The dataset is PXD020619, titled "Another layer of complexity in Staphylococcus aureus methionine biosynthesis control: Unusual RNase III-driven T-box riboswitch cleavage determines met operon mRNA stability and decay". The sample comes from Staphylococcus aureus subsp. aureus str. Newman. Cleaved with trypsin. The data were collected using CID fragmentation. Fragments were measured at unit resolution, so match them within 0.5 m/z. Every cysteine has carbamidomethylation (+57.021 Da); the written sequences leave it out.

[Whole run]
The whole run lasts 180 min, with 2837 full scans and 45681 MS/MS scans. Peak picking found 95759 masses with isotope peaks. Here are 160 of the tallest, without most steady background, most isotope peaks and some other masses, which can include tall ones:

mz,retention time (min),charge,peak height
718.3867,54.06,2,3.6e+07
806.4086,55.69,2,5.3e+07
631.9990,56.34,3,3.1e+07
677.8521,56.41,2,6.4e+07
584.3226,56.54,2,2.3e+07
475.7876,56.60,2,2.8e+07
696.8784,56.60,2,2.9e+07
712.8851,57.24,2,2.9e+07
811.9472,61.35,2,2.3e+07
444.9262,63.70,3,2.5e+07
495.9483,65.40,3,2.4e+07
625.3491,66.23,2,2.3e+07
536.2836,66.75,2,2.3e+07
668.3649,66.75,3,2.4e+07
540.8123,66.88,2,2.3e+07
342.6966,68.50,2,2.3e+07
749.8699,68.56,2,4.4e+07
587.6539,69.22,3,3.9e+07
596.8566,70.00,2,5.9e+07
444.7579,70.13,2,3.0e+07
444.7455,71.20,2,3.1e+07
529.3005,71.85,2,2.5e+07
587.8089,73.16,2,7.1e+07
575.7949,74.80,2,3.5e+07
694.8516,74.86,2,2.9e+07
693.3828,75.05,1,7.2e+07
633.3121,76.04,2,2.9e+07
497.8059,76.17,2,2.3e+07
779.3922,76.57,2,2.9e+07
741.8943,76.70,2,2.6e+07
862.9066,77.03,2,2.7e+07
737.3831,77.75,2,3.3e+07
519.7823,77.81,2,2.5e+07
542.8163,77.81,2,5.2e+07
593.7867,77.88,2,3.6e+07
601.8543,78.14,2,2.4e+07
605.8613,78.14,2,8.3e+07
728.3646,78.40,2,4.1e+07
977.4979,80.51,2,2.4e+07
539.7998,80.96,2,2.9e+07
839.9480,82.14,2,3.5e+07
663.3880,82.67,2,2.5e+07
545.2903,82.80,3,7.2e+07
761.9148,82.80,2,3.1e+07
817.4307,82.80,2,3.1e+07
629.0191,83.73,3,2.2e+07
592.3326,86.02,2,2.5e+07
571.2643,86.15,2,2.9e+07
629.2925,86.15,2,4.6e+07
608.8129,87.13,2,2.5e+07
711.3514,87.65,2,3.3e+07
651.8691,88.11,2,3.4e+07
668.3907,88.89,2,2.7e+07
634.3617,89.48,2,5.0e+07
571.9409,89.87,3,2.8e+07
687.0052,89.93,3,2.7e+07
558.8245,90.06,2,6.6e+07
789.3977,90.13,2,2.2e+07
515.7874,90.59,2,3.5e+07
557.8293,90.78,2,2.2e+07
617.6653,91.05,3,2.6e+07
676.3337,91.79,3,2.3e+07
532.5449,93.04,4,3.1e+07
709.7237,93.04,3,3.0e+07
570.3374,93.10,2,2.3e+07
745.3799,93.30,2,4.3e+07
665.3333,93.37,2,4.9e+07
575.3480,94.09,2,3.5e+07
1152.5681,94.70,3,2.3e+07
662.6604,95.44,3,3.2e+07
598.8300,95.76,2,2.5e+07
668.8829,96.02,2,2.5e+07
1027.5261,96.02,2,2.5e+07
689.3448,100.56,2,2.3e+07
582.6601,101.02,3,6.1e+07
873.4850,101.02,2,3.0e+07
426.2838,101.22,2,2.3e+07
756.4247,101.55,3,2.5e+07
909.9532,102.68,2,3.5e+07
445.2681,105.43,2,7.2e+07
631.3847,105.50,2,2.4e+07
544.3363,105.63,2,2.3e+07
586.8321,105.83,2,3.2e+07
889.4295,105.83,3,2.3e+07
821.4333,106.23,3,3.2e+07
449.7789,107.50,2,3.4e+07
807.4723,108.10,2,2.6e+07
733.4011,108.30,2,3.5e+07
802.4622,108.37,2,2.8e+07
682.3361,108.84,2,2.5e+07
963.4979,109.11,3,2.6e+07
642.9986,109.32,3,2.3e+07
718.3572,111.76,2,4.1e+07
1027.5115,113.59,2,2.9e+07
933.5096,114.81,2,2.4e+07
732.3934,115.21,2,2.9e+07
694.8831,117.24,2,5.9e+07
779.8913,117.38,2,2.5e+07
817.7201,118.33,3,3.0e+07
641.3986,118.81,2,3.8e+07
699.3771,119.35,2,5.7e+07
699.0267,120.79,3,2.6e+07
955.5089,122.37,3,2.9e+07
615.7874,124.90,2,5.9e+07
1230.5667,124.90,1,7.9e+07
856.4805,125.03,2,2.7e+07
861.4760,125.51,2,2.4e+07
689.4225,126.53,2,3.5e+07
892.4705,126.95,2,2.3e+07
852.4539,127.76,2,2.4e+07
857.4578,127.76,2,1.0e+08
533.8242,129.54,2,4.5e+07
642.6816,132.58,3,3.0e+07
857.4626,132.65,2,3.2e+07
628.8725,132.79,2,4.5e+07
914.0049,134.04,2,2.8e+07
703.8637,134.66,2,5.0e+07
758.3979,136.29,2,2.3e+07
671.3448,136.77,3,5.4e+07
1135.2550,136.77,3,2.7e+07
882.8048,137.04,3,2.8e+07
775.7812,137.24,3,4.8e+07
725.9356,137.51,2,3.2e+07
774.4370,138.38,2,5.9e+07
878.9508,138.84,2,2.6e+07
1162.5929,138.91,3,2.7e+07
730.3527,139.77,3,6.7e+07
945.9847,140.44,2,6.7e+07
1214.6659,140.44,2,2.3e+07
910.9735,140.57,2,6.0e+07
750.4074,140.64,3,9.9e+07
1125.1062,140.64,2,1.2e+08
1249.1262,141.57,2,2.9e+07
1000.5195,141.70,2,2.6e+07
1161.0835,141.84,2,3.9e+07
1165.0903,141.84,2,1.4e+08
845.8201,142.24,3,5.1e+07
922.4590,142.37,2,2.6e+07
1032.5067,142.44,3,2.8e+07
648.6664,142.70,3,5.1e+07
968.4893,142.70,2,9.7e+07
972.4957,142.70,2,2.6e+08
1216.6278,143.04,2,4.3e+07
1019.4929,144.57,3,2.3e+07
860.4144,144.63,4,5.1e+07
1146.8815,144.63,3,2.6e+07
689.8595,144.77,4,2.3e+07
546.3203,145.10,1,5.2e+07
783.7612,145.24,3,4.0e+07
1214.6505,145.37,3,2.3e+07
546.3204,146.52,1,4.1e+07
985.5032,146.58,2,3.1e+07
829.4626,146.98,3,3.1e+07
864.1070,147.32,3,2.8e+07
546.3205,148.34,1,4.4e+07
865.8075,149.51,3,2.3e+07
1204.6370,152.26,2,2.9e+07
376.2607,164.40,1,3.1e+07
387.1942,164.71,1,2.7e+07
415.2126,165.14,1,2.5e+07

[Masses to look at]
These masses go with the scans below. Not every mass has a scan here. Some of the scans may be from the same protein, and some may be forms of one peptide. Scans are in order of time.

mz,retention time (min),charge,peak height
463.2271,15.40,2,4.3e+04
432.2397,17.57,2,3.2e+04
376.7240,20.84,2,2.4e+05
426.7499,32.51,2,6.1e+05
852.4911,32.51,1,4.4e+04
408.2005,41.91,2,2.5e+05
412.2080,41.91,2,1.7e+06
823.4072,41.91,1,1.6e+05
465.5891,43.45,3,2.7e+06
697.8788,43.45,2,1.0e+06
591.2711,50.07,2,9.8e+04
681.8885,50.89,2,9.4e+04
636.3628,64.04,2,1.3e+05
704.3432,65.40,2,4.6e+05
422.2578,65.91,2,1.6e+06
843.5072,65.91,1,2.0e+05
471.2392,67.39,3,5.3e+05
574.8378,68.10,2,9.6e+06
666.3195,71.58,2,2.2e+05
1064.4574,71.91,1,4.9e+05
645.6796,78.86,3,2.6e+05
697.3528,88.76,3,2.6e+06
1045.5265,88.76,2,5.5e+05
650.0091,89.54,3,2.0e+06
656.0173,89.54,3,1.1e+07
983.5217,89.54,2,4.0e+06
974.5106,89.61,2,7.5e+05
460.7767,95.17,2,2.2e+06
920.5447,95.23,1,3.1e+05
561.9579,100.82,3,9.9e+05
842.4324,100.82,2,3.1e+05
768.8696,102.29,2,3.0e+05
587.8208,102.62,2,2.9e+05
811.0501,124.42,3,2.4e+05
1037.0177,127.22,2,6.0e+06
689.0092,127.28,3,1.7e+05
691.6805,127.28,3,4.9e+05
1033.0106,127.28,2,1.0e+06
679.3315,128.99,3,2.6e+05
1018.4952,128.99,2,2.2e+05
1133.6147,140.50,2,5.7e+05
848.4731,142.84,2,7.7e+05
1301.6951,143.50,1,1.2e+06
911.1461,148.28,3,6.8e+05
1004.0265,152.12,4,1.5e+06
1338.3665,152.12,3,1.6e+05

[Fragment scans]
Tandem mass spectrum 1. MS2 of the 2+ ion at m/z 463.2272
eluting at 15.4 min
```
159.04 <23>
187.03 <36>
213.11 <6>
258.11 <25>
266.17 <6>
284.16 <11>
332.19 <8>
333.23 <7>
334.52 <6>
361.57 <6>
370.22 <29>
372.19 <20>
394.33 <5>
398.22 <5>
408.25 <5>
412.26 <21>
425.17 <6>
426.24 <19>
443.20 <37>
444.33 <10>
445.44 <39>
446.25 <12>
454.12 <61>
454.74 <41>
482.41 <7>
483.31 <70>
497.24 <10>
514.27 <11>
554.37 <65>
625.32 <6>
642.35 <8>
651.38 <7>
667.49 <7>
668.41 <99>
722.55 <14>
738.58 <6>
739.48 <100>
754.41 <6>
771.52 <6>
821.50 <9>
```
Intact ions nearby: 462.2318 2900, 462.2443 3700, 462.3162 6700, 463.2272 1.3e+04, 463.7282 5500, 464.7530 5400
Identified fragments: {"159.04": "a2", "187.03": "b2", "258.11": "b3", "266.17": "y2-H2O", "284.16": "y2", "370.22": "y7²⁺", "372.19": "b4", "394.33": "y3-H2O", "412.26": "y3", "425.17": "b5-H2O", "426.24": "b5-NH3", "443.20": "b5", "444.33": "b5 isotope", "454.12": "precursor-H2O²⁺", "483.31": "y4", "497.24": "b6-NH3", "514.27": "b6", "554.37": "y5", "625.32": "b7-NH3", "642.35": "b7", "651.38": "y6-NH3", "668.41": "y6", "739.48": "y7", "754.41": "b8-NH3", "771.52": "b8"}
Ranked matches:
* DAANAAQEK[Label:13C(6)15N(2)] - confident

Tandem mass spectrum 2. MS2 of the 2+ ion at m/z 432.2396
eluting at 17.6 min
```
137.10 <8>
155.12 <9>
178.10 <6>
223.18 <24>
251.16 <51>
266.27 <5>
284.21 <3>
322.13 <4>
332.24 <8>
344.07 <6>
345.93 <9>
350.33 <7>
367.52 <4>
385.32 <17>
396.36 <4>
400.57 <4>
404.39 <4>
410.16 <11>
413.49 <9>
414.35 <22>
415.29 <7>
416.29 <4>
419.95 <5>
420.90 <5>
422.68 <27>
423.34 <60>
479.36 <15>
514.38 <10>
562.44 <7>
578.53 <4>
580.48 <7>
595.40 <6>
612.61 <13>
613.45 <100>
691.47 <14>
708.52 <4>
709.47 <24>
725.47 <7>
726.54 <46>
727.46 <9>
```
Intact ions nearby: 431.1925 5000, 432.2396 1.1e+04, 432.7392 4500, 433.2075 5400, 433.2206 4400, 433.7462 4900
Identified fragments: {"155.12": "y1", "223.18": "a2", "251.16": "b2", "266.27": "y2-H2O", "284.21": "y2", "332.24": "b3-H2O", "350.33": "b3", "385.32": "y3", "423.34": "precursor-H2O²⁺", "479.36": "b4", "514.38": "y4", "562.44": "b5-H2O", "580.48": "b5", "595.40": "y5-H2O", "613.45": "y5", "691.47": "b6-H2O", "708.52": "y6-H2O", "709.47": "b6", "726.54": "y6", "727.46": "y6 isotope"}
Ranked matches:
* HLVETEK[Label:13C(6)15N(2)] - confident

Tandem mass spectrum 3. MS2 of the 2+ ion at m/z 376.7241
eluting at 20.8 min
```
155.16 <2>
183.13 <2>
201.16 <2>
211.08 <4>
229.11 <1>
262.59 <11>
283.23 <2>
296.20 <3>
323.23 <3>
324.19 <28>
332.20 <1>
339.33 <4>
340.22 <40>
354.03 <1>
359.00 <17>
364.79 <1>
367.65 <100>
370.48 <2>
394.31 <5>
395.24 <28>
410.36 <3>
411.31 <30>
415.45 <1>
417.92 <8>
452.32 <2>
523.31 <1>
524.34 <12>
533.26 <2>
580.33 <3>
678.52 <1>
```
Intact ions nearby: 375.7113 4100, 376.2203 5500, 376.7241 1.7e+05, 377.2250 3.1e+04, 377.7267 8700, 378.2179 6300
Identified fragments: {"155.16": "y1", "211.08": "b2-H2O", "262.59": "y5²⁺", "283.23": "y2", "323.23": "y3-NH3", "324.19": "b3-H2O", "340.22": "y3", "367.65": "precursor-H2O²⁺", "394.31": "y4-NH3", "395.24": "b4-H2O", "411.31": "y4", "452.32": "b5-H2O", "524.34": "y5", "580.33": "b6-H2O"}
Ranked matches:
* EVLAGQK[Label:13C(6)15N(2)] - confident

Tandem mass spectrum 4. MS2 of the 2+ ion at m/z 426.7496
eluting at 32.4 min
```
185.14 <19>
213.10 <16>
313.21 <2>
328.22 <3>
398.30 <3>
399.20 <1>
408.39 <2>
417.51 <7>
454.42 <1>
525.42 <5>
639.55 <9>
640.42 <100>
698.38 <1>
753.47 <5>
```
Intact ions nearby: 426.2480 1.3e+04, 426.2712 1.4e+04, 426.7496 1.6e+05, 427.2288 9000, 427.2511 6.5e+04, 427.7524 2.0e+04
Identified fragments: {"185.14": "a2", "213.10": "b2", "328.22": "b3", "525.42": "y5", "640.42": "y6", "698.38": "b7", "753.47": "y7"}
Ranked matches:
* VIDAAVEK[Label:13C(6)15N(2)] - confident

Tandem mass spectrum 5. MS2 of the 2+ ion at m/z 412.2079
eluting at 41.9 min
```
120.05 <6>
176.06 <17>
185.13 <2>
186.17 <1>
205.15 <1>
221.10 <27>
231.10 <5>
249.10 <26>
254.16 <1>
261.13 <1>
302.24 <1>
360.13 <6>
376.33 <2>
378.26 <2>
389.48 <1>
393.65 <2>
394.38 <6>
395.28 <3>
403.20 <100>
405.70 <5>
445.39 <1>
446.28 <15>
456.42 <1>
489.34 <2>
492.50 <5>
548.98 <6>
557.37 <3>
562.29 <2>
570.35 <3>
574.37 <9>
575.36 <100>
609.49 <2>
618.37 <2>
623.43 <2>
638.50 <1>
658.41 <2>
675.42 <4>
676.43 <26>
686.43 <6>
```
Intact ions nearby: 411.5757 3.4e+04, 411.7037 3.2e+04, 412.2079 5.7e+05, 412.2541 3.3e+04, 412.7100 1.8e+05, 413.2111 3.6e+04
Identified fragments: {"221.10": "a2", "231.10": "b2-H2O", "249.10": "b2", "302.24": "y2", "360.13": "b3-H2O", "403.20": "precursor-H2O²⁺", "446.28": "y4", "557.37": "y5-H2O", "575.36": "y5", "658.41": "y6-H2O", "676.43": "y6"}
Ranked matches:
* FTEGSFK[Label:13C(6)15N(2)] - confident

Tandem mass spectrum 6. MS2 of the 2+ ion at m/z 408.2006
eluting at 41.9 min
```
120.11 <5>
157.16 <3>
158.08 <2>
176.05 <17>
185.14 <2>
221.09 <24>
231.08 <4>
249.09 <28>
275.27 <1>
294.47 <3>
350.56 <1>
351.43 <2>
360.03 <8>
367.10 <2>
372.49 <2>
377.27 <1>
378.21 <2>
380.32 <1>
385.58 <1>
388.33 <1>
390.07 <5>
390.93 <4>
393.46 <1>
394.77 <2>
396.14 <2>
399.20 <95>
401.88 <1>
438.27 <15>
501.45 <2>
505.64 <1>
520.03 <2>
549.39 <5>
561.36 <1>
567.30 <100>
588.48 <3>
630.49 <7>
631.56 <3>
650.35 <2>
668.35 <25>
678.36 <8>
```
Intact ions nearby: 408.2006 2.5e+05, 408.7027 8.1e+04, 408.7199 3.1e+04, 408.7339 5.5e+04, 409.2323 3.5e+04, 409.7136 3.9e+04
Compared with scan 5, this peptide measures about 8.01 Da lighter. Recurring here: that scan's b2. Moved by the same mass: scan 5's y4 to 438.27, y5 to 567.30, y6 to 668.35.
Identified fragments: {"221.09": "a2", "231.08": "b2-H2O", "249.09": "b2", "360.03": "b3-H2O", "399.20": "precursor-H2O²⁺", "438.27": "y4", "549.39": "y5-H2O", "567.30": "y5", "668.35": "y6"}
Ranked matches:
* FTEGSFK - fairly confident

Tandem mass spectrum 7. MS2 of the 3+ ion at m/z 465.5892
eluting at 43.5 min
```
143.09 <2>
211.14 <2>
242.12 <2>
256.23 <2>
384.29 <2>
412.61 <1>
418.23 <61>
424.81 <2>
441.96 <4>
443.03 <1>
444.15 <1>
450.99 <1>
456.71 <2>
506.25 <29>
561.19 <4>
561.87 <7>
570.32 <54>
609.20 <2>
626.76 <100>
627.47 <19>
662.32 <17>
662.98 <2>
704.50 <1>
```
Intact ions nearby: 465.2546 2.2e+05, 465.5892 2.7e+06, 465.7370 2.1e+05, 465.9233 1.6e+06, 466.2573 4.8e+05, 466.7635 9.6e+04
Identified fragments: {"256.23": "b3", "418.23": "y10³⁺ or y3-NH3", "441.96": "y11³⁺", "506.25": "y8²⁺", "561.19": "y9-H2O²⁺", "570.32": "y9²⁺", "626.76": "y10²⁺", "662.32": "y11²⁺"}
Ranked matches:
* AAIQYAIDNNR[Label:13C(6)15N(4)]K[Label:13C(6)15N(2)] - fairly confident

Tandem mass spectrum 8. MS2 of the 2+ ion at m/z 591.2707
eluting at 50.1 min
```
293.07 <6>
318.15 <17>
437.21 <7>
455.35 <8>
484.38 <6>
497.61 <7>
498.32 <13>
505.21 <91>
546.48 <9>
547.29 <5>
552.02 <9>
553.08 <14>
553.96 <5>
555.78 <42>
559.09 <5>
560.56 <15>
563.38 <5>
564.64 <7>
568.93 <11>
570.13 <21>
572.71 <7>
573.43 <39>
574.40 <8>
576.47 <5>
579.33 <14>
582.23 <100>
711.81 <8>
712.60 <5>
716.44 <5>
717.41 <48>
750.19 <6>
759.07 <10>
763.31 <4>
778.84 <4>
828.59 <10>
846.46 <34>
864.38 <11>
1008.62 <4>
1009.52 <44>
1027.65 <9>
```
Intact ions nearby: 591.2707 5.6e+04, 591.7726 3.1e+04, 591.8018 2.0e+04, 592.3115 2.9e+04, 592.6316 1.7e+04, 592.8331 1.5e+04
Identified fragments: {"318.15": "b3-H2O or y2", "455.35": "y3", "505.21": "y7²⁺", "555.78": "y8²⁺", "582.23": "precursor-H2O²⁺", "717.41": "y5", "846.46": "y6", "864.38": "b7", "1009.52": "y7", "1027.65": "b8"}
Ranked matches:
* ATYEFDHYK[Label:13C(6)15N(2)] - confident

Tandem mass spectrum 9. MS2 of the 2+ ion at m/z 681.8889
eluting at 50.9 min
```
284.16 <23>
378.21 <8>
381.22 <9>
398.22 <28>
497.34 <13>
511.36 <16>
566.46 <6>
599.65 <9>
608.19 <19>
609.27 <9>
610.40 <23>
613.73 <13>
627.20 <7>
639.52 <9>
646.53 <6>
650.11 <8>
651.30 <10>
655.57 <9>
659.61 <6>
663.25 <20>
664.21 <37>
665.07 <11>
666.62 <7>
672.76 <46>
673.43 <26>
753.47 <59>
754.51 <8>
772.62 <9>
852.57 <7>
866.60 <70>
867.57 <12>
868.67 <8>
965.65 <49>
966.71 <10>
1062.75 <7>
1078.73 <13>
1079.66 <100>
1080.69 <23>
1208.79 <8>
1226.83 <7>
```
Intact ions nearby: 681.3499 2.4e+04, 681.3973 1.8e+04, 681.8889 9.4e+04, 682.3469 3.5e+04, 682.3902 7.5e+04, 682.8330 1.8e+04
Identified fragments: {"284.16": "y2 or b2", "381.22": "b3-NH3 or y3-NH3", "398.22": "y3 or b3", "497.34": "b4", "511.36": "y4", "599.65": "y10-H2O²⁺", "610.40": "b5", "639.52": "y5", "672.76": "precursor-H2O²⁺", "753.47": "y6", "754.51": "y6 isotope", "852.57": "b7", "866.60": "y7", "867.57": "y7 isotope", "965.65": "y8", "966.71": "y8 isotope", "1079.66": "y9", "1080.69": "y9 isotope", "1208.79": "b10"}
Ranked matches:
* FK[Label:13C(6)15N(2)]NVINQINEK[Label:13C(6)15N(2)] - tentative
* FK[Label:13C(6)15N(2)]NVINQLNEK[Label:13C(6)15N(2)] - tentative

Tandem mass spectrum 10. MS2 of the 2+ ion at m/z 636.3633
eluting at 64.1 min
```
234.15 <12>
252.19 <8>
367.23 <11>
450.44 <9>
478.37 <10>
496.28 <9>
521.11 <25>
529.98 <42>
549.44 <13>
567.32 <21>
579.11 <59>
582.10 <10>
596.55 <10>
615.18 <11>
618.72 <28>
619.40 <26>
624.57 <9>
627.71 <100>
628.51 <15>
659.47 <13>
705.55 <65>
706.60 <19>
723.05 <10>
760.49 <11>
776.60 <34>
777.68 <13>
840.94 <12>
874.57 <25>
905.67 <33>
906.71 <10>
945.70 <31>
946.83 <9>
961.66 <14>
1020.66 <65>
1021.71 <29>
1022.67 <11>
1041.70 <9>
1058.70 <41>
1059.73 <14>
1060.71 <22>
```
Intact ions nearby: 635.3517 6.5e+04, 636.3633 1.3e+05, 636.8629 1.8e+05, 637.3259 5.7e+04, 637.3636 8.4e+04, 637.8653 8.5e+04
Identified fragments: {"234.15": "b2-H2O", "252.19": "b2", "367.23": "b3", "478.37": "y5-NH3 or b4-H2O", "496.28": "b4", "549.44": "b5-H2O", "567.32": "b5", "579.11": "y11²⁺", "627.71": "precursor-H2O²⁺", "705.55": "y7", "706.60": "y7 isotope", "760.49": "b7-NH3", "776.60": "y8", "777.68": "y8 isotope", "905.67": "y9", "906.71": "y9 isotope", "961.66": "b9", "1020.66": "y10", "1021.71": "y10 isotope", "1060.71": "b10"}
Ranked matches:
* DK[Label:13C(6)15N(2)]DEAPIALVGK[Label:13C(6)15N(2)] - confident

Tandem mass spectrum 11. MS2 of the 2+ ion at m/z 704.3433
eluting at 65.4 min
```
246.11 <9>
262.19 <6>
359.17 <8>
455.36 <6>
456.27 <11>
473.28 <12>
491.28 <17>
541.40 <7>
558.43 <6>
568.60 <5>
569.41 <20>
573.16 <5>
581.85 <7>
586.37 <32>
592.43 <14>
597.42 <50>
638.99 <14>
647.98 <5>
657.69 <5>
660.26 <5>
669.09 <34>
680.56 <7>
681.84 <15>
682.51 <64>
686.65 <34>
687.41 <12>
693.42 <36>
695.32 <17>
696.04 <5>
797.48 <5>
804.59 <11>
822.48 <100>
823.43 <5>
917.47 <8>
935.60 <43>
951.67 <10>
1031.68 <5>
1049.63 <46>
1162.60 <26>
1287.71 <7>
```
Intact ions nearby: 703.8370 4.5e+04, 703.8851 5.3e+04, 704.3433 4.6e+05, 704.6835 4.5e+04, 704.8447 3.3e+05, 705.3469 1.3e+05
Identified fragments: {"246.11": "b2", "262.19": "y2", "359.17": "b3", "455.36": "b4-H2O", "456.27": "b4-NH3", "473.28": "b4", "491.28": "y4", "558.43": "a5", "569.41": "b5-NH3", "581.85": "y10²⁺", "586.37": "b5", "592.43": "y5", "638.99": "y11²⁺", "693.42": "y6", "695.32": "precursor-H2O²⁺", "822.48": "y7", "823.43": "y7 isotope", "935.60": "y8", "1031.68": "y9-H2O", "1049.63": "y9", "1162.60": "y10"}
Ranked matches:
* MNLNIETTTQDK - confident

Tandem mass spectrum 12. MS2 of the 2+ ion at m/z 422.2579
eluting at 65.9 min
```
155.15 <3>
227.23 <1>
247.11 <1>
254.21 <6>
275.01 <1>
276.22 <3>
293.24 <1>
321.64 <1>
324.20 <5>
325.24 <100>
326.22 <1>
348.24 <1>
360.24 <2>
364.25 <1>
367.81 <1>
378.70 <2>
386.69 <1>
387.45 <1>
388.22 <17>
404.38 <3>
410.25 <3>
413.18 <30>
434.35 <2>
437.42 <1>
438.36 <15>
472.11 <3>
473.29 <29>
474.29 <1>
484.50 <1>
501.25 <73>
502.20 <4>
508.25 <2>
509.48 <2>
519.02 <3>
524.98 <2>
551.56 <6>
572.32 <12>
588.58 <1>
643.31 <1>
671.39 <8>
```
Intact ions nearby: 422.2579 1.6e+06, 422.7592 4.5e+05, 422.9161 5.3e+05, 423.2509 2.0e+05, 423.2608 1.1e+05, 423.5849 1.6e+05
Identified fragments: {"155.15": "y1", "254.21": "y2", "276.22": "y5²⁺", "325.24": "y3", "388.22": "b3-H2O", "413.18": "precursor-H2O²⁺", "438.36": "y4", "501.25": "b4-H2O", "502.20": "b4-H2O isotope", "551.56": "y5", "572.32": "b5-H2O", "671.39": "b6-H2O"}
Ranked matches:
* EYLIAVK[Label:13C(6)15N(2)] - confident

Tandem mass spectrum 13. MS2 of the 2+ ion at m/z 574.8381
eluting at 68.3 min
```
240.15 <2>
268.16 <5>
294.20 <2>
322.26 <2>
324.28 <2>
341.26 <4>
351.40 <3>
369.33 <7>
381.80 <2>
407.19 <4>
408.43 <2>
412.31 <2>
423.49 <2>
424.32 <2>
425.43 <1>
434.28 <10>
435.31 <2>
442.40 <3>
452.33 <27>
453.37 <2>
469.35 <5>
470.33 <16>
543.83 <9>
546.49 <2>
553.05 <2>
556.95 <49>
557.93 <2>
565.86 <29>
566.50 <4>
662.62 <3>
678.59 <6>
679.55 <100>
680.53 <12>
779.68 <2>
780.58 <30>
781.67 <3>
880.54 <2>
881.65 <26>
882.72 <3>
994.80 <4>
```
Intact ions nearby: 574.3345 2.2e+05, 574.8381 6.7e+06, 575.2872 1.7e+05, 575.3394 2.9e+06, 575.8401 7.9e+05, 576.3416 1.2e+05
Identified fragments: {"268.16": "b3", "341.26": "a4", "351.40": "b4-H2O", "369.33": "b4", "412.31": "y4", "442.40": "a5", "452.33": "b5-H2O or y5-NH3", "469.35": "y5", "470.33": "b5", "565.86": "precursor-H2O²⁺", "679.55": "y7", "680.53": "b7", "780.58": "y8", "781.67": "y8 isotope", "881.65": "y9", "882.72": "y9 isotope", "994.80": "y10"}
Ranked matches:
* GPLTTPIGGGIR[Label:13C(6)15N(4)] - confident

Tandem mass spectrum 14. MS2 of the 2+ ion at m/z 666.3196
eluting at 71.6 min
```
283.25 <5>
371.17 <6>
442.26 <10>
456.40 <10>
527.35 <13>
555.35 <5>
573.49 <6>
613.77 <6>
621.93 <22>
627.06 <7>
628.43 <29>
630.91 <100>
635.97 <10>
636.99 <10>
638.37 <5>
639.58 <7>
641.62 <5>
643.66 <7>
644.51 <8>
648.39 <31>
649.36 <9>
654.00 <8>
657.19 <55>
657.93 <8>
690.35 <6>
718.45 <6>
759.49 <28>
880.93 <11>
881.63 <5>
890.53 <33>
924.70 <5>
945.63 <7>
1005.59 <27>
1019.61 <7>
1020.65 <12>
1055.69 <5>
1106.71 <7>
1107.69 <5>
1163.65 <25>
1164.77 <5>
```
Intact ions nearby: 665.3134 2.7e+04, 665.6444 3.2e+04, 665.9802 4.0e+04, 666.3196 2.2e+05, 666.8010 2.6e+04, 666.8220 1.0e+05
Identified fragments: {"442.26": "b5", "456.40": "y4", "527.35": "y5", "555.35": "b6-H2O", "621.93": "y12-H2O²⁺", "628.43": "y6", "630.91": "y12²⁺", "657.19": "precursor-H2O²⁺", "759.49": "y7", "890.53": "y8", "1005.59": "y9", "1106.71": "y10", "1107.69": "y10 isotope", "1163.65": "y11", "1164.77": "y11 isotope"}
Ranked matches:
* APGTDMMTASALR[Label:13C(6)15N(4)] - confident

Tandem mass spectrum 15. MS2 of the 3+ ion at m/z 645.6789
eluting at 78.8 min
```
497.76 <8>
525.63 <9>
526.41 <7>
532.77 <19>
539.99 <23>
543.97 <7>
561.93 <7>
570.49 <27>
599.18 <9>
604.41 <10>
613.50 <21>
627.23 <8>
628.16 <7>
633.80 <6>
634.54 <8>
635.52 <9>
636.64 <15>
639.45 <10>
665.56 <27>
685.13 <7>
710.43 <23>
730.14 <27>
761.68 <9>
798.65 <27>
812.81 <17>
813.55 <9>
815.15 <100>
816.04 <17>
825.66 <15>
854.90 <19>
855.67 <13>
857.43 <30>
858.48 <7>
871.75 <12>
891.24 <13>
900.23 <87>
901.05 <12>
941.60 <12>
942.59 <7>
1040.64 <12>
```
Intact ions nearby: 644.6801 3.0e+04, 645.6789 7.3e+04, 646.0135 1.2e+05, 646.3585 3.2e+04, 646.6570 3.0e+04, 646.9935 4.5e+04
Identified fragments: {"497.76": "y8²⁺", "539.99": "b10²⁺", "543.97": "y14³⁺", "561.93": "y10²⁺", "604.41": "b11-H2O²⁺", "613.50": "b11²⁺", "635.52": "y11²⁺", "639.45": "y5", "685.13": "y12²⁺", "710.43": "y6", "761.68": "b14²⁺", "813.55": "b7", "815.15": "y14²⁺", "825.66": "b15²⁺", "857.43": "y7", "858.48": "y7 isotope", "871.75": "y15²⁺", "891.24": "b16²⁺", "900.23": "y16²⁺", "941.60": "b9", "942.59": "b9 isotope"}
Ranked matches:
* K[Label:13C(6)15N(2)]GLPYVFAGHFAPQQMK[Label:13C(6)15N(2)] - confident

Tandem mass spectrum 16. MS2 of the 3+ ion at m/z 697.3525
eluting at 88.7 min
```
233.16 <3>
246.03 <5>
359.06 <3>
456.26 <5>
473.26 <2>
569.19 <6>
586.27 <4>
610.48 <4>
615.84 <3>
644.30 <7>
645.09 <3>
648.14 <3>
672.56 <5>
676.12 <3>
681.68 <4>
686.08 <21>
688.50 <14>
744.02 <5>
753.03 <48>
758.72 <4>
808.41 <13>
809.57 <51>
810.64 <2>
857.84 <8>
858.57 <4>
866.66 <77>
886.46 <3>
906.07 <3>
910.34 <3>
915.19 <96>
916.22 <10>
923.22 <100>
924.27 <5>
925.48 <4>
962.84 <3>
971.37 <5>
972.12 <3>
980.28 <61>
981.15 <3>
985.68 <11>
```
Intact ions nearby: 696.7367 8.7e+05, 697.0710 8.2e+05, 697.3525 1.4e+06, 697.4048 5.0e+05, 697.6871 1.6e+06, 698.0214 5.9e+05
Against scan 11, this peptide measures about 682.36 Da heavier. Recurring here: that scan's b2, b3, b4 and b5. Shifted by that mass, divided by the ion's charge: that scan's y10²⁺ to 923.22 (y15²⁺ here), y11²⁺ to 980.28 (y16²⁺ here).
Identified fragments: {"246.03": "b2", "359.06": "b3", "456.26": "b4-NH3", "473.26": "b4", "569.19": "b5-NH3", "586.27": "b5", "688.50": "y11²⁺", "753.03": "y12²⁺", "809.57": "y13²⁺", "866.66": "y14²⁺", "923.22": "y15²⁺", "980.28": "y16²⁺"}
Ranked matches:
* MNLNIETTTQDK[Label:13C(6)15N(2)]FYEVK[Label:13C(6)15N(2)] - fairly confident

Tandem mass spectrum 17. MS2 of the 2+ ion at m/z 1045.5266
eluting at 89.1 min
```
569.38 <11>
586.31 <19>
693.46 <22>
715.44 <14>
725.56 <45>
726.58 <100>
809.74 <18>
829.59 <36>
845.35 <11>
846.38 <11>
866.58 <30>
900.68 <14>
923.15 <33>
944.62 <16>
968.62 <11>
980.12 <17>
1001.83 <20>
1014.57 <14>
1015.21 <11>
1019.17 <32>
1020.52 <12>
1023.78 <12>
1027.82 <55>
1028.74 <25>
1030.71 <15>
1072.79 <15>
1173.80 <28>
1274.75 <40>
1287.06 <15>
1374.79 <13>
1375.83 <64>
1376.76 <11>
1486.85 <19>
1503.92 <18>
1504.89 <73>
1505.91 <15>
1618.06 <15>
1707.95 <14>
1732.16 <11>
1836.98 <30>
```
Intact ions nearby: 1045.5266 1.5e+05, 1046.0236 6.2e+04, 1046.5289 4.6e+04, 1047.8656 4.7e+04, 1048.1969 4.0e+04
Same neutral mass as scan 16, in a different charge state and at about the same time. Recurring here: scan 16's b5, y13²⁺, y14²⁺, y15²⁺ and y16²⁺.
Identified fragments: {"569.38": "b5-NH3", "586.31": "b5", "693.46": "y5", "715.44": "b6", "809.74": "y13²⁺", "829.59": "y6", "866.58": "y14²⁺", "923.15": "y15²⁺", "944.62": "y7", "968.62": "b16²⁺", "980.12": "y16²⁺", "1072.79": "y8", "1173.80": "y9", "1274.75": "y10", "1375.83": "y11", "1376.76": "y11 isotope", "1486.85": "y12-H2O", "1504.89": "y12", "1505.91": "y12 isotope", "1618.06": "y13", "1707.95": "b14", "1732.16": "y14", "1836.98": "b15"}
Ranked matches:
* MNLNIETTTQDK[Label:13C(6)15N(2)]FYEVK[Label:13C(6)15N(2)] - confident

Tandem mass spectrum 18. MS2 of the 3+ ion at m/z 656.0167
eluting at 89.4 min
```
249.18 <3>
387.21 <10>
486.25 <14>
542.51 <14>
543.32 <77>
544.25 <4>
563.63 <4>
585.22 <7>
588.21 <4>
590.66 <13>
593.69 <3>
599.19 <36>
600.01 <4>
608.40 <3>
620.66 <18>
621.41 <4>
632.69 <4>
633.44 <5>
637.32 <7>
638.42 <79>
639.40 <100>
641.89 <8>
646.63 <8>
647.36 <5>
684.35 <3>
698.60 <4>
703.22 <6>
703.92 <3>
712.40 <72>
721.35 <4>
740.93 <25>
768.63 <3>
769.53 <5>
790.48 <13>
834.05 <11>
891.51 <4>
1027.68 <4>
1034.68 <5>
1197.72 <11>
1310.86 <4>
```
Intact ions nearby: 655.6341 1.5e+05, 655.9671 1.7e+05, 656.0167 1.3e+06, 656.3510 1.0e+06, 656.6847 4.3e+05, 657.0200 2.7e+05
Identified fragments: {"387.21": "y3", "486.25": "y4", "543.32": "y5", "544.25": "y5 isotope", "590.66": "b10-H2O²⁺", "599.19": "b10²⁺", "638.42": "y6-H2O or b6-H2O", "639.40": "y6-NH3 or b6-NH3", "712.40": "b12²⁺", "740.93": "b13²⁺", "769.53": "y7", "790.48": "b14²⁺", "834.05": "b15²⁺", "1027.68": "y9-H2O", "1034.68": "b9", "1197.72": "b10"}
Ranked matches:
* ALNQNDK[Label:13C(6)15N(2)]ELYILGVSDR[Label:13C(6)15N(4)] - confident

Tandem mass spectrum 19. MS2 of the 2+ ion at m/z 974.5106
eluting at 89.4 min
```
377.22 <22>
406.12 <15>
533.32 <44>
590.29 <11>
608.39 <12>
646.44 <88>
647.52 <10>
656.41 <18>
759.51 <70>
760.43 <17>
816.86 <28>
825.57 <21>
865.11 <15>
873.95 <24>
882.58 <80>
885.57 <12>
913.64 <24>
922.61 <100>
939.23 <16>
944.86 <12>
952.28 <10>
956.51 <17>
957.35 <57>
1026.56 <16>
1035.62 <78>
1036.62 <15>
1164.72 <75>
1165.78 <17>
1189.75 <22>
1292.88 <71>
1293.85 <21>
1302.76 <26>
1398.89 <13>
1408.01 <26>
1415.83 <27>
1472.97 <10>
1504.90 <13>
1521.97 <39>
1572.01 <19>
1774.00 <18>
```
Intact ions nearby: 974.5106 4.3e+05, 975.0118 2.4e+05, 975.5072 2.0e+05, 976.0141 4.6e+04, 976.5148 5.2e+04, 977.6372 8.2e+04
Identified fragments: {"377.22": "y3", "533.32": "y5", "646.44": "y6", "647.52": "y6 isotope", "656.41": "b6", "759.51": "y7", "760.43": "y7 isotope", "825.57": "y14²⁺", "882.58": "y15²⁺", "885.57": "a8", "913.64": "b8", "922.61": "y8", "939.23": "y16²⁺", "1026.56": "b9", "1035.62": "y9", "1036.62": "y9 isotope", "1164.72": "y10", "1165.78": "y10 isotope", "1189.75": "b10", "1292.88": "y11", "1293.85": "y11 isotope", "1302.76": "b11", "1398.89": "b12-NH3", "1408.01": "y12", "1415.83": "b12", "1472.97": "b13", "1504.90": "y13-NH3", "1521.97": "y13", "1572.01": "b14", "1774.00": "b16"}
Ranked matches:
* ALNQNDKELYILGVSDR - confident

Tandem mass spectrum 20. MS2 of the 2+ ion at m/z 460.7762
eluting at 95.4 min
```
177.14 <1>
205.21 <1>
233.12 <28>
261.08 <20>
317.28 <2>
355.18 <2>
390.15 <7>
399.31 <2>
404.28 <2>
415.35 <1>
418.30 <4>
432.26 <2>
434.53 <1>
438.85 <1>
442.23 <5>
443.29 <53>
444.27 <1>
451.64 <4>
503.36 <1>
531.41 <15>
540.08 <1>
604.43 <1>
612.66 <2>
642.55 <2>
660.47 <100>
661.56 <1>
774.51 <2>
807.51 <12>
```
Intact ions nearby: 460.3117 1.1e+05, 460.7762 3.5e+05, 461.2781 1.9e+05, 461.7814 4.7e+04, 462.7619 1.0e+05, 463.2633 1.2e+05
Identified fragments: {"233.12": "a2", "261.08": "b2", "317.28": "y3", "390.15": "b3", "418.30": "y4", "451.64": "precursor-H2O²⁺", "503.36": "b4", "531.41": "y5", "604.43": "b5", "642.55": "y6-H2O", "660.47": "y6", "661.56": "y6 isotope", "774.51": "b7", "807.51": "y7"}
Ranked matches:
* LFEITGLK - confident

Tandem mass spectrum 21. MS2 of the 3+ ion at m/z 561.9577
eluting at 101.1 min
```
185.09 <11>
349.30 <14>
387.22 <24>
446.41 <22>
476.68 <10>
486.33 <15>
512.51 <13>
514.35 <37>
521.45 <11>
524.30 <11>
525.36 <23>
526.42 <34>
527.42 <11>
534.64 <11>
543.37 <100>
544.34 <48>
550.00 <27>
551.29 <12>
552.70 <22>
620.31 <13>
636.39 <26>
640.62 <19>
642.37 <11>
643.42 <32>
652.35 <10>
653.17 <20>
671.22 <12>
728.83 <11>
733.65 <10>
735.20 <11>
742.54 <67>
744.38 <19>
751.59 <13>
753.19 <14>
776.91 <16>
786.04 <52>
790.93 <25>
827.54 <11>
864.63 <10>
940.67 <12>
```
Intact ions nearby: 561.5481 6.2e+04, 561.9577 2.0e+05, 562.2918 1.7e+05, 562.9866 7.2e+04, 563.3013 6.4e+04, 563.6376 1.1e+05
Identified fragments: {"185.09": "y1", "446.41": "y11³⁺", "512.51": "b9-H2O²⁺", "514.35": "y4", "521.45": "b9²⁺", "543.37": "y9²⁺", "620.31": "b11-H2O²⁺", "643.42": "y5", "742.54": "y12²⁺", "744.38": "y6", "786.04": "y13²⁺", "827.54": "b7", "940.67": "b8"}
Ranked matches:
* ISFNHIDITESLER[Label:13C(6)15N(4)] - confident

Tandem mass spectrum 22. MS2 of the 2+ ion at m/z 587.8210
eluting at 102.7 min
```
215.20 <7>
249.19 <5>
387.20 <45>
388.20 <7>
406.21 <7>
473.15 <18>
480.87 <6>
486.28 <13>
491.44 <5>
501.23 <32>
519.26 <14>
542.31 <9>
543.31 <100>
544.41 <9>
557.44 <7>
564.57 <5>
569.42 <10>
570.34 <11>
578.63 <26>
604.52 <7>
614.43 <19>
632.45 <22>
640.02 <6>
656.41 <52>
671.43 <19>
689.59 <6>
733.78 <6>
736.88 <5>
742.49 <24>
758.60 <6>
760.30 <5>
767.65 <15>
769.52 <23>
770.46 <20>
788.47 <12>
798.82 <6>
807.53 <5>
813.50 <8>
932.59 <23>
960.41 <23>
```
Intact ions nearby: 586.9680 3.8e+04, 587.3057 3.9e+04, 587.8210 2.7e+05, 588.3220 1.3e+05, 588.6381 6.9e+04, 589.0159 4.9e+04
Compared with scan 18, this peptide measures about 791.40 Da lighter. Shared peaks include that scan's y3, y4, y5 and y7. Moved by the same mass: scan 18's b10 to 406.21 (b3 here).
Identified fragments: {"215.20": "a2", "387.20": "y3", "406.21": "b3", "486.28": "y4", "491.44": "a4", "501.23": "b4-H2O", "519.26": "b4", "543.31": "y5", "544.41": "y5 isotope", "614.43": "b5-H2O", "632.45": "b5", "656.41": "y6", "671.43": "b6-H2O", "689.59": "b6", "769.52": "y7", "788.47": "b7", "932.59": "y8"}
Ranked matches:
* ELYILGVSDR[Label:13C(6)15N(4)] - confident

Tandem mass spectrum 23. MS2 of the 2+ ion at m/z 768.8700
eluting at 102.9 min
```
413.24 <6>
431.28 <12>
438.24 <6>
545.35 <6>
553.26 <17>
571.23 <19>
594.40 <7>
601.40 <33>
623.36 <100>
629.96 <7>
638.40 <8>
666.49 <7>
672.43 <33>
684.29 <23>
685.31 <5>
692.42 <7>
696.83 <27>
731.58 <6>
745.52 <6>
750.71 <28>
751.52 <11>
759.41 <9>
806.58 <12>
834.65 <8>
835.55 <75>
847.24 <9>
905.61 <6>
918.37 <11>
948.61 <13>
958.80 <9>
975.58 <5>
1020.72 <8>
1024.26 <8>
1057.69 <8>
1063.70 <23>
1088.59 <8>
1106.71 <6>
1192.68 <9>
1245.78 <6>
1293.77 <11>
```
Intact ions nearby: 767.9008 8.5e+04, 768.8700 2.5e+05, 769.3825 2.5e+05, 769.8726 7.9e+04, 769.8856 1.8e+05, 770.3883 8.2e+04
Identified fragments: {"413.24": "y3-H2O", "431.28": "y3", "571.23": "b5-H2O", "601.40": "y5", "638.40": "y11-H2O²⁺", "672.43": "y6", "684.29": "b6-H2O", "835.55": "y7", "918.37": "b8-H2O", "948.61": "y8", "975.58": "b9-H2O", "1063.70": "y9", "1088.59": "b10-H2O", "1106.71": "b10", "1192.68": "y10", "1293.77": "y11"}
Ranked matches:
* ENTEDIYAGIEFK[Label:13C(6)15N(2)] - confident

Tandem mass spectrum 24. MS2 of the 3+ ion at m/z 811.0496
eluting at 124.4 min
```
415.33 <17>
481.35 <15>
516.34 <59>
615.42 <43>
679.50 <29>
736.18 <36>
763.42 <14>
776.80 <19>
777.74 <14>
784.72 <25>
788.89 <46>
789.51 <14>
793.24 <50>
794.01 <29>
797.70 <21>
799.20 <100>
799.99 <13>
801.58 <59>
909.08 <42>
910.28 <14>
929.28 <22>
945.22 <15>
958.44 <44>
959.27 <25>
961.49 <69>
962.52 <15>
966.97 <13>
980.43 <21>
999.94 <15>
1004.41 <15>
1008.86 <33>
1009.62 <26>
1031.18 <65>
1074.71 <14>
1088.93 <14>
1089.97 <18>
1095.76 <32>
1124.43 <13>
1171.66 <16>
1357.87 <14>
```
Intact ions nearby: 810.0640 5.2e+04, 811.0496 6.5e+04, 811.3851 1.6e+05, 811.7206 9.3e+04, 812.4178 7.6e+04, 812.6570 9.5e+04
Identified fragments: {"415.33": "y3", "481.35": "y7²⁺", "516.34": "y4", "615.42": "y5", "679.50": "b12²⁺", "736.18": "b13²⁺", "776.80": "y11²⁺", "801.58": "y6", "909.08": "b15²⁺", "945.22": "y14²⁺", "958.44": "b16²⁺", "961.49": "y7", "962.52": "y7 isotope", "1008.86": "b17²⁺", "1031.18": "y16²⁺", "1074.71": "y8", "1095.76": "y17²⁺", "1124.43": "b19²⁺", "1171.66": "b11"}
Ranked matches:
* AAVEGDEAK[Label:13C(6)15N(2)]EYWLCWVTTER[Label:13C(6)15N(4)] - confident

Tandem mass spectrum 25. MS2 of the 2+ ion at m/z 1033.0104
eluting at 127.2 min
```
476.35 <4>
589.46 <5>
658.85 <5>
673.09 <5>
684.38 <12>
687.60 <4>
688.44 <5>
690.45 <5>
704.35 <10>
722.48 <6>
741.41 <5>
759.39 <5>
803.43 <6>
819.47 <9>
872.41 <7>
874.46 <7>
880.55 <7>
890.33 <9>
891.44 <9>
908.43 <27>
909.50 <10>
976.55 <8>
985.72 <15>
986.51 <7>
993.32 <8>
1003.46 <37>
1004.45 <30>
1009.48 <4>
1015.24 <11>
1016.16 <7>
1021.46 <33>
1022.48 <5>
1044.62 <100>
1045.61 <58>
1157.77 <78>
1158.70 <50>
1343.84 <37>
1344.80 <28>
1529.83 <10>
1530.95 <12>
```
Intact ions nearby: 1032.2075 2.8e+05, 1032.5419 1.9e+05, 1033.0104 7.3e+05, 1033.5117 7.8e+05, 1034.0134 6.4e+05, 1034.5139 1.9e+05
Identified fragments: {"476.35": "y4", "589.46": "y5", "690.45": "y6", "704.35": "b7-H2O", "722.48": "b7", "819.47": "y7", "880.55": "a8", "890.33": "b8-H2O", "908.43": "b8", "909.50": "b8 isotope", "1003.46": "b9-H2O", "1004.45": "b9-H2O isotope", "1021.46": "b9", "1022.48": "b9 isotope", "1044.62": "y9", "1045.61": "y9 isotope", "1157.77": "y10", "1158.70": "y10 isotope", "1343.84": "y11", "1344.80": "y11 isotope", "1529.83": "y13", "1530.95": "y13 isotope"}
Ranked matches:
* AFDTTGEWLPQETLDTIK - fairly confident

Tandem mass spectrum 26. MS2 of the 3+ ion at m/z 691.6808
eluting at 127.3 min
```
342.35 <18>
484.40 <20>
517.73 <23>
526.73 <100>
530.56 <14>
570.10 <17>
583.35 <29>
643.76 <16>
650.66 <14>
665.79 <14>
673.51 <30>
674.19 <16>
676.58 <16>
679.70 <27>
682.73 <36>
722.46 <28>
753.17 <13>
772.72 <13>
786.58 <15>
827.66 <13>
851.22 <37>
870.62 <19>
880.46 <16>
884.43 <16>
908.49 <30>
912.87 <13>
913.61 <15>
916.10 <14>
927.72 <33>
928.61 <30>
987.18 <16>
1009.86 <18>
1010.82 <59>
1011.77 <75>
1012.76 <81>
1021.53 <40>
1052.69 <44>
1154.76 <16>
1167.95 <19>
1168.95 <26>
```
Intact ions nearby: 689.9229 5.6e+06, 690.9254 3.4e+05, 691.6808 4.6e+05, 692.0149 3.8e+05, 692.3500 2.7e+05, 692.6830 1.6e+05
Against scan 25, this peptide measures about 8.01 Da heavier. The peaks in common include that scan's b7, b8 and b9. Shifted by that mass: that scan's y4 to 484.40, y7 to 827.66, y9 to 1052.69.
Identified fragments: {"484.40": "y4", "526.73": "y9²⁺", "583.35": "y10²⁺", "676.58": "y11²⁺", "722.46": "b7", "786.58": "b14-H2O²⁺", "827.66": "y7", "870.62": "y15²⁺", "880.46": "a8", "908.49": "b8", "1021.53": "b9", "1052.69": "y9"}
Ranked matches:
* AFDTTGEWLPQETLDTIK[Label:13C(6)15N(2)] - fairly confident

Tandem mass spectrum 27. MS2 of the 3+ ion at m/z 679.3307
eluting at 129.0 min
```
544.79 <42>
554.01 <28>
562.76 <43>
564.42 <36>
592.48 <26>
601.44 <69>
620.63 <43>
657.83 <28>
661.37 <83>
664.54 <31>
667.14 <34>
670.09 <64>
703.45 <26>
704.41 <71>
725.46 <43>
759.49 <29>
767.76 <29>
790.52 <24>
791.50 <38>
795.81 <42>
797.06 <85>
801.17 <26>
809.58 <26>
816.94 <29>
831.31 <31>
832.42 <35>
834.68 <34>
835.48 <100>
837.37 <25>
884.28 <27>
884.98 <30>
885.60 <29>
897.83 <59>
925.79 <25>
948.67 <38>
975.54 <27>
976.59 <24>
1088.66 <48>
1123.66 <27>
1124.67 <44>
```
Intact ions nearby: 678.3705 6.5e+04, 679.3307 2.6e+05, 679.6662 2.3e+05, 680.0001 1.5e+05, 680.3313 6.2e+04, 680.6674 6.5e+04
Identified fragments: {"544.79": "b9²⁺", "592.48": "b10-H2O²⁺", "601.44": "b10²⁺", "657.83": "b11-H2O²⁺", "667.14": "b11²⁺", "704.41": "y6", "767.76": "b13²⁺", "835.48": "y7", "897.83": "b15²⁺", "948.67": "y8", "975.54": "b8", "1088.66": "b9"}
Ranked matches:
* SEHIEDTYLLMDSFISK[Label:13C(6)15N(2)] - fairly confident

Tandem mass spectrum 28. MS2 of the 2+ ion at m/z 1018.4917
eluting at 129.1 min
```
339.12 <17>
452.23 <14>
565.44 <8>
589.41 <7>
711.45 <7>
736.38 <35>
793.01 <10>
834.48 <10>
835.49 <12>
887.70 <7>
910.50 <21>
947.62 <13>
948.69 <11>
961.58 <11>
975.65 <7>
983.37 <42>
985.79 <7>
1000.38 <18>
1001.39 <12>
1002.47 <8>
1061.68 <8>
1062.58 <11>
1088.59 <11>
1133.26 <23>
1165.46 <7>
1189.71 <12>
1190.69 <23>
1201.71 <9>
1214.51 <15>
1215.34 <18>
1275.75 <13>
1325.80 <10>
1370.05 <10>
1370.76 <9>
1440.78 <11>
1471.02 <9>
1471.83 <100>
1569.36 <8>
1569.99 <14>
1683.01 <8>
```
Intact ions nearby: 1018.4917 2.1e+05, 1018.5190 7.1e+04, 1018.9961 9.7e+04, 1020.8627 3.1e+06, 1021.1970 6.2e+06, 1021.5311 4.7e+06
Identified fragments: {"589.41": "y5", "711.45": "b6", "835.49": "y7", "910.50": "y15²⁺", "1061.68": "y9", "1088.59": "b9", "1201.71": "b10", "1325.80": "y11", "1440.78": "y12", "1569.99": "y13", "1683.01": "y14"}
Ranked matches:
* SEHIEDTYLLMDSFISK[Label:13C(6)15N(2)] - confident

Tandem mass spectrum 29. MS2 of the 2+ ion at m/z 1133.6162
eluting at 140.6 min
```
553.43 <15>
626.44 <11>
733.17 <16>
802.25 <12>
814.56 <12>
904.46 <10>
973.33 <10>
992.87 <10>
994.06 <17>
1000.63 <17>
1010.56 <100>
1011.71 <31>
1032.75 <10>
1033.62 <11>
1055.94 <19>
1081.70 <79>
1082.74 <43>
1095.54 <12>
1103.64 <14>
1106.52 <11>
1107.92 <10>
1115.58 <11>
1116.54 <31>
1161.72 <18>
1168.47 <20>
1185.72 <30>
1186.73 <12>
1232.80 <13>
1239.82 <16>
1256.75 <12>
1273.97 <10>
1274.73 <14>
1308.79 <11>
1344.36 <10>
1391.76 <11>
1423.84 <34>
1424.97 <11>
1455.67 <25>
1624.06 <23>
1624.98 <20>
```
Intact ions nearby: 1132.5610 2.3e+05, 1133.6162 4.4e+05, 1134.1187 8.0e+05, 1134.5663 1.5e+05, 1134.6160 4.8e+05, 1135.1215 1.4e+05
Identified fragments: {"626.44": "b7-NH3", "814.56": "y7", "1010.56": "y9", "1011.71": "y9 isotope", "1081.70": "y10", "1082.74": "y10 isotope", "1185.72": "b12", "1186.73": "b12 isotope", "1256.75": "b13", "1308.79": "y12", "1423.84": "y13", "1424.97": "y13 isotope", "1624.06": "y15", "1624.98": "y15 isotope"}
Ranked matches:
* GTNIGSISLDNIAPVFIDVANK[Label:13C(6)15N(2)] - fairly confident

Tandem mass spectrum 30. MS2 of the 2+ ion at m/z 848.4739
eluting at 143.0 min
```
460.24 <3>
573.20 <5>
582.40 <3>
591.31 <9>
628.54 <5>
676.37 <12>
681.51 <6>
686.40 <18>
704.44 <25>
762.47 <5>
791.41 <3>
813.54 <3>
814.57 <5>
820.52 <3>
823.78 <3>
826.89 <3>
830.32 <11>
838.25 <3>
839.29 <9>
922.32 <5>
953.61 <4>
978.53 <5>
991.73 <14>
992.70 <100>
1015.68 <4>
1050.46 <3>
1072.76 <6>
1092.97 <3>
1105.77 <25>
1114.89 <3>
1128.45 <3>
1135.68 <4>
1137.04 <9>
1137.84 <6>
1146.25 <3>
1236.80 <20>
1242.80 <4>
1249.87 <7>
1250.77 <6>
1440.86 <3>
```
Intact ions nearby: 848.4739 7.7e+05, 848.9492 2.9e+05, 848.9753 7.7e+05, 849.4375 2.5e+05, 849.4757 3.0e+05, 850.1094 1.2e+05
Identified fragments: {"460.24": "b5", "573.20": "b6-H2O", "582.40": "y4", "591.31": "b6", "676.37": "a7", "681.51": "y5", "686.40": "b7-H2O", "704.44": "b7", "839.29": "precursor-H2O²⁺", "992.70": "y8", "1015.68": "b10", "1105.77": "y9", "1236.80": "y10", "1242.80": "b12", "1440.86": "y12"}
Ranked matches:
* GPTGFMIPTIVQWLK[Label:13C(6)15N(2)] - confident

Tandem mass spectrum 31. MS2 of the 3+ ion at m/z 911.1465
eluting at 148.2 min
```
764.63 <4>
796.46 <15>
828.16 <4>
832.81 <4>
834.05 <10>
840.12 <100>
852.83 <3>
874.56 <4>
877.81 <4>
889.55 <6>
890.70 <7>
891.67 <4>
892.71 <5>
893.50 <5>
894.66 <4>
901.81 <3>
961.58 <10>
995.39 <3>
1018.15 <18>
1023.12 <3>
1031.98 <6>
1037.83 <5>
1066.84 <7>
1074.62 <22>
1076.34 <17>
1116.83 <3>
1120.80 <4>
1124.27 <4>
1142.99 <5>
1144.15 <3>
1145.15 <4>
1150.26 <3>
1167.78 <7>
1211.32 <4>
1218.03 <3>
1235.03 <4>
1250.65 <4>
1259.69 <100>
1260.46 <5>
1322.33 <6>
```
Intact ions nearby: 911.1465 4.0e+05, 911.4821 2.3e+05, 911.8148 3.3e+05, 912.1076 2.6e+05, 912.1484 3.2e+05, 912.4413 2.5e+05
Identified fragments: {"840.12": "y23³⁺", "874.56": "y15²⁺", "961.58": "y17²⁺", "1018.15": "y18²⁺", "1074.62": "y19²⁺", "1124.27": "y20²⁺", "1167.78": "y21²⁺", "1211.32": "y22²⁺", "1259.69": "y23²⁺"}
Ranked matches:
* VNPSSVILSSVLMLEHLGWQEAADK[Label:13C(6)15N(2)] - fairly confident

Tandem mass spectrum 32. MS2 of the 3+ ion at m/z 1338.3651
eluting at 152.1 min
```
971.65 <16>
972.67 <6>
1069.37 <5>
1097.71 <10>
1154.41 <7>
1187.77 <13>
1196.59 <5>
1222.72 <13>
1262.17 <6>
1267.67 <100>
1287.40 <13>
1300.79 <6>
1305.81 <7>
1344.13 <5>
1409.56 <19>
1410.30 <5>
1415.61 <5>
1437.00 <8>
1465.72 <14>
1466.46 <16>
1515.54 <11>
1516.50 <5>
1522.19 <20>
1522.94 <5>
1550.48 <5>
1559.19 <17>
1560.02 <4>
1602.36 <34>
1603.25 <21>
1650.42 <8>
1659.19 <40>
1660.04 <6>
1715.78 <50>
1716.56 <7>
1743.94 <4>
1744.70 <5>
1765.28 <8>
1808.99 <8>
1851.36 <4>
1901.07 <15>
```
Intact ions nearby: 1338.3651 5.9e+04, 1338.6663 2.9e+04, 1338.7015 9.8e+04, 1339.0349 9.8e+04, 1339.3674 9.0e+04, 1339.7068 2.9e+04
Relative to scan 31, this peptide measures about 1281.66 Da heavier. Shifted by that mass, divided by the ion's charge: scan 31's y15²⁺ to 1515.54 (y27²⁺ here), y17²⁺ to 1602.36 (y29²⁺ here), y18²⁺ to 1659.19 (y30²⁺ here), y19²⁺ to 1715.78 (y31²⁺ here), y20²⁺ to 1765.28 (y32²⁺ here).
Identified fragments: {"971.65": "y9", "972.67": "y9 isotope", "1069.37": "y19²⁺", "1097.71": "y20²⁺", "1154.41": "y21²⁺", "1187.77": "y11", "1222.72": "y22²⁺ or b23-H2O²⁺", "1267.67": "y35³⁺", "1287.40": "y23²⁺ or b36³⁺", "1300.79": "y12", "1305.81": "y36³⁺", "1344.13": "y24²⁺", "1409.56": "y25²⁺", "1437.00": "y13", "1465.72": "y26²⁺", "1515.54": "y27²⁺", "1522.19": "b28²⁺", "1559.19": "y28²⁺", "1602.36": "y29²⁺", "1659.19": "y30²⁺", "1715.78": "y31²⁺", "1743.94": "b32²⁺", "1765.28": "y32²⁺", "1851.36": "b34²⁺"}
Ranked matches:
* VNPSSVILSSVLMLEHLGWQEAADK[Label:13C(6)15N(2)]ITDSIEDTIASK[Label:13C(6)15N(2)] - confident

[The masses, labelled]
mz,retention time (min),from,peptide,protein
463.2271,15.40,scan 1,DAANAAQEK[Label:13C(6)15N(2)],icd
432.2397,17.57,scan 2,HLVETEK[Label:13C(6)15N(2)],Acyl-CoA dehydrogenase-related protein (A0A0H3KA00)
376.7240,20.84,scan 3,EVLAGQK[Label:13C(6)15N(2)],icd
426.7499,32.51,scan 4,VIDAAVEK[Label:13C(6)15N(2)],icd
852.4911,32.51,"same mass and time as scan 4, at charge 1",VIDAAVEK[Label:13C(6)15N(2)],icd
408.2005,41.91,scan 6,FTEGSFK,icd
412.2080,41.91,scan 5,FTEGSFK[Label:13C(6)15N(2)],icd
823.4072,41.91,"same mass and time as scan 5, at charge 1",FTEGSFK[Label:13C(6)15N(2)],icd
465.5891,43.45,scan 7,AAIQYAIDNNR[Label:13C(6)15N(4)]K[Label:13C(6)15N(2)],icd
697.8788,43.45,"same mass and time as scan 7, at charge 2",AAIQYAIDNNR[Label:13C(6)15N(4)]K[Label:13C(6)15N(2)],icd
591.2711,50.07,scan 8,ATYEFDHYK[Label:13C(6)15N(2)],ampA
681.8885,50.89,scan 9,FK[Label:13C(6)15N(2)]NVINQINEK[Label:13C(6)15N(2)] (I or L uncertain),Bacterial luciferase family protein (A0A0H3K8V4)
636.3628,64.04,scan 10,DK[Label:13C(6)15N(2)]DEAPIALVGK[Label:13C(6)15N(2)],ampA
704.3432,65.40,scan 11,MNLNIETTTQDK,rsbV
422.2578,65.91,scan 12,EYLIAVK[Label:13C(6)15N(2)],icd
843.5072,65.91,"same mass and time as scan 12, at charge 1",EYLIAVK[Label:13C(6)15N(2)],icd
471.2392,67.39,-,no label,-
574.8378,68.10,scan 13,GPLTTPIGGGIR[Label:13C(6)15N(4)],icd
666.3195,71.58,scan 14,APGTDMMTASALR[Label:13C(6)15N(4)],Bacterial luciferase family protein (A0A0H3K8V4)
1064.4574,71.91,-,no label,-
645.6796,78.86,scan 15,K[Label:13C(6)15N(2)]GLPYVFAGHFAPQQMK[Label:13C(6)15N(2)],Bacterial luciferase family protein (A0A0H3K8V4)
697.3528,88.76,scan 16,MNLNIETTTQDK[Label:13C(6)15N(2)]FYEVK[Label:13C(6)15N(2)],rsbV
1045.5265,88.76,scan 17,MNLNIETTTQDK[Label:13C(6)15N(2)]FYEVK[Label:13C(6)15N(2)],rsbV
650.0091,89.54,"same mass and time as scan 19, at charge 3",ALNQNDKELYILGVSDR,rsbV
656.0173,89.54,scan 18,ALNQNDK[Label:13C(6)15N(2)]ELYILGVSDR[Label:13C(6)15N(4)],rsbV
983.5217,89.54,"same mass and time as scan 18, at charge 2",ALNQNDK[Label:13C(6)15N(2)]ELYILGVSDR[Label:13C(6)15N(4)],rsbV
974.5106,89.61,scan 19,ALNQNDKELYILGVSDR,rsbV
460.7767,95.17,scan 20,LFEITGLK,rsbV
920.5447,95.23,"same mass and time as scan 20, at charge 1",LFEITGLK,rsbV
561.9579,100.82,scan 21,ISFNHIDITESLER[Label:13C(6)15N(4)],ampA
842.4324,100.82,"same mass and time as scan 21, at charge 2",ISFNHIDITESLER[Label:13C(6)15N(4)],ampA
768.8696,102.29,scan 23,ENTEDIYAGIEFK[Label:13C(6)15N(2)],icd
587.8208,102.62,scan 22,ELYILGVSDR[Label:13C(6)15N(4)],rsbV
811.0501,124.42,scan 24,AAVEGDEAK[Label:13C(6)15N(2)]EYWLCWVTTER[Label:13C(6)15N(4)],Uncharacterized protein (A0A0H3K7A0)
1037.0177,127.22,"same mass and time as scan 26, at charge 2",AFDTTGEWLPQETLDTIK[Label:13C(6)15N(2)],icd
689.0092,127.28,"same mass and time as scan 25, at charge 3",AFDTTGEWLPQETLDTIK,icd
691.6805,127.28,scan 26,AFDTTGEWLPQETLDTIK[Label:13C(6)15N(2)],icd
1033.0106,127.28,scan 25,AFDTTGEWLPQETLDTIK,icd
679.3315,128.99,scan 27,SEHIEDTYLLMDSFISK[Label:13C(6)15N(2)],ampA
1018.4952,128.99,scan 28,SEHIEDTYLLMDSFISK[Label:13C(6)15N(2)],ampA
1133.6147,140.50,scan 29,GTNIGSISLDNIAPVFIDVANK[Label:13C(6)15N(2)],Uncharacterized protein (A0A0H3K7A0)
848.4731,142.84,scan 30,GPTGFMIPTIVQWLK[Label:13C(6)15N(2)],ampA
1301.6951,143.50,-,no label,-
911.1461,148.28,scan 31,VNPSSVILSSVLMLEHLGWQEAADK[Label:13C(6)15N(2)],icd
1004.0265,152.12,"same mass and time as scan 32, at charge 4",VNPSSVILSSVLMLEHLGWQEAADK[Label:13C(6)15N(2)]ITDSIEDTIASK[Label:13C(6)15N(2)],icd
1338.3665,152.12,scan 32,VNPSSVILSSVLMLEHLGWQEAADK[Label:13C(6)15N(2)]ITDSIEDTIASK[Label:13C(6)15N(2)],icd

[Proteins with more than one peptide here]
- Scans 1, 3, 4, 5, 6, 7, 12, 13, 23, 25, 26, 31 and 32: 11 peptides of Isocitrate dehydrogenase [NADP] (icd, P65099). These scans cover residues 40-47, 59-102, 144-156, 202-213, 226-232, 263-271 and 356-392 of its 422 residues.
- Scans 8, 10, 21, 27, 28 and 30: 5 peptides of Probable cytosol aminopeptidase (ampA, A0A0H3K700). These scans cover residues 30-43, 100-116, 134-142, 248-259 and 475-489 of its 491 residues.
- Scans 9, 14 and 15: 3 peptides of Bacterial luciferase family protein (NWMN_1525, A0A0H3K8V4). These scans cover residues 110-122, 180-196 and 324-334 of its 337 residues.
- Scans 11, 16, 17, 18, 19, 20 and 22: 5 peptides of Anti-sigma-B factor antagonist (rsbV, P66837). These scans cover residues 1-17, 69-85 and 89-96 of its 108 residues.
- Scans 24 and 29: 2 peptides of Uncharacterized protein (NWMN_0576, A0A0H3K7A0). These scans cover residues 27-48 and 74-93 of its 173 residues.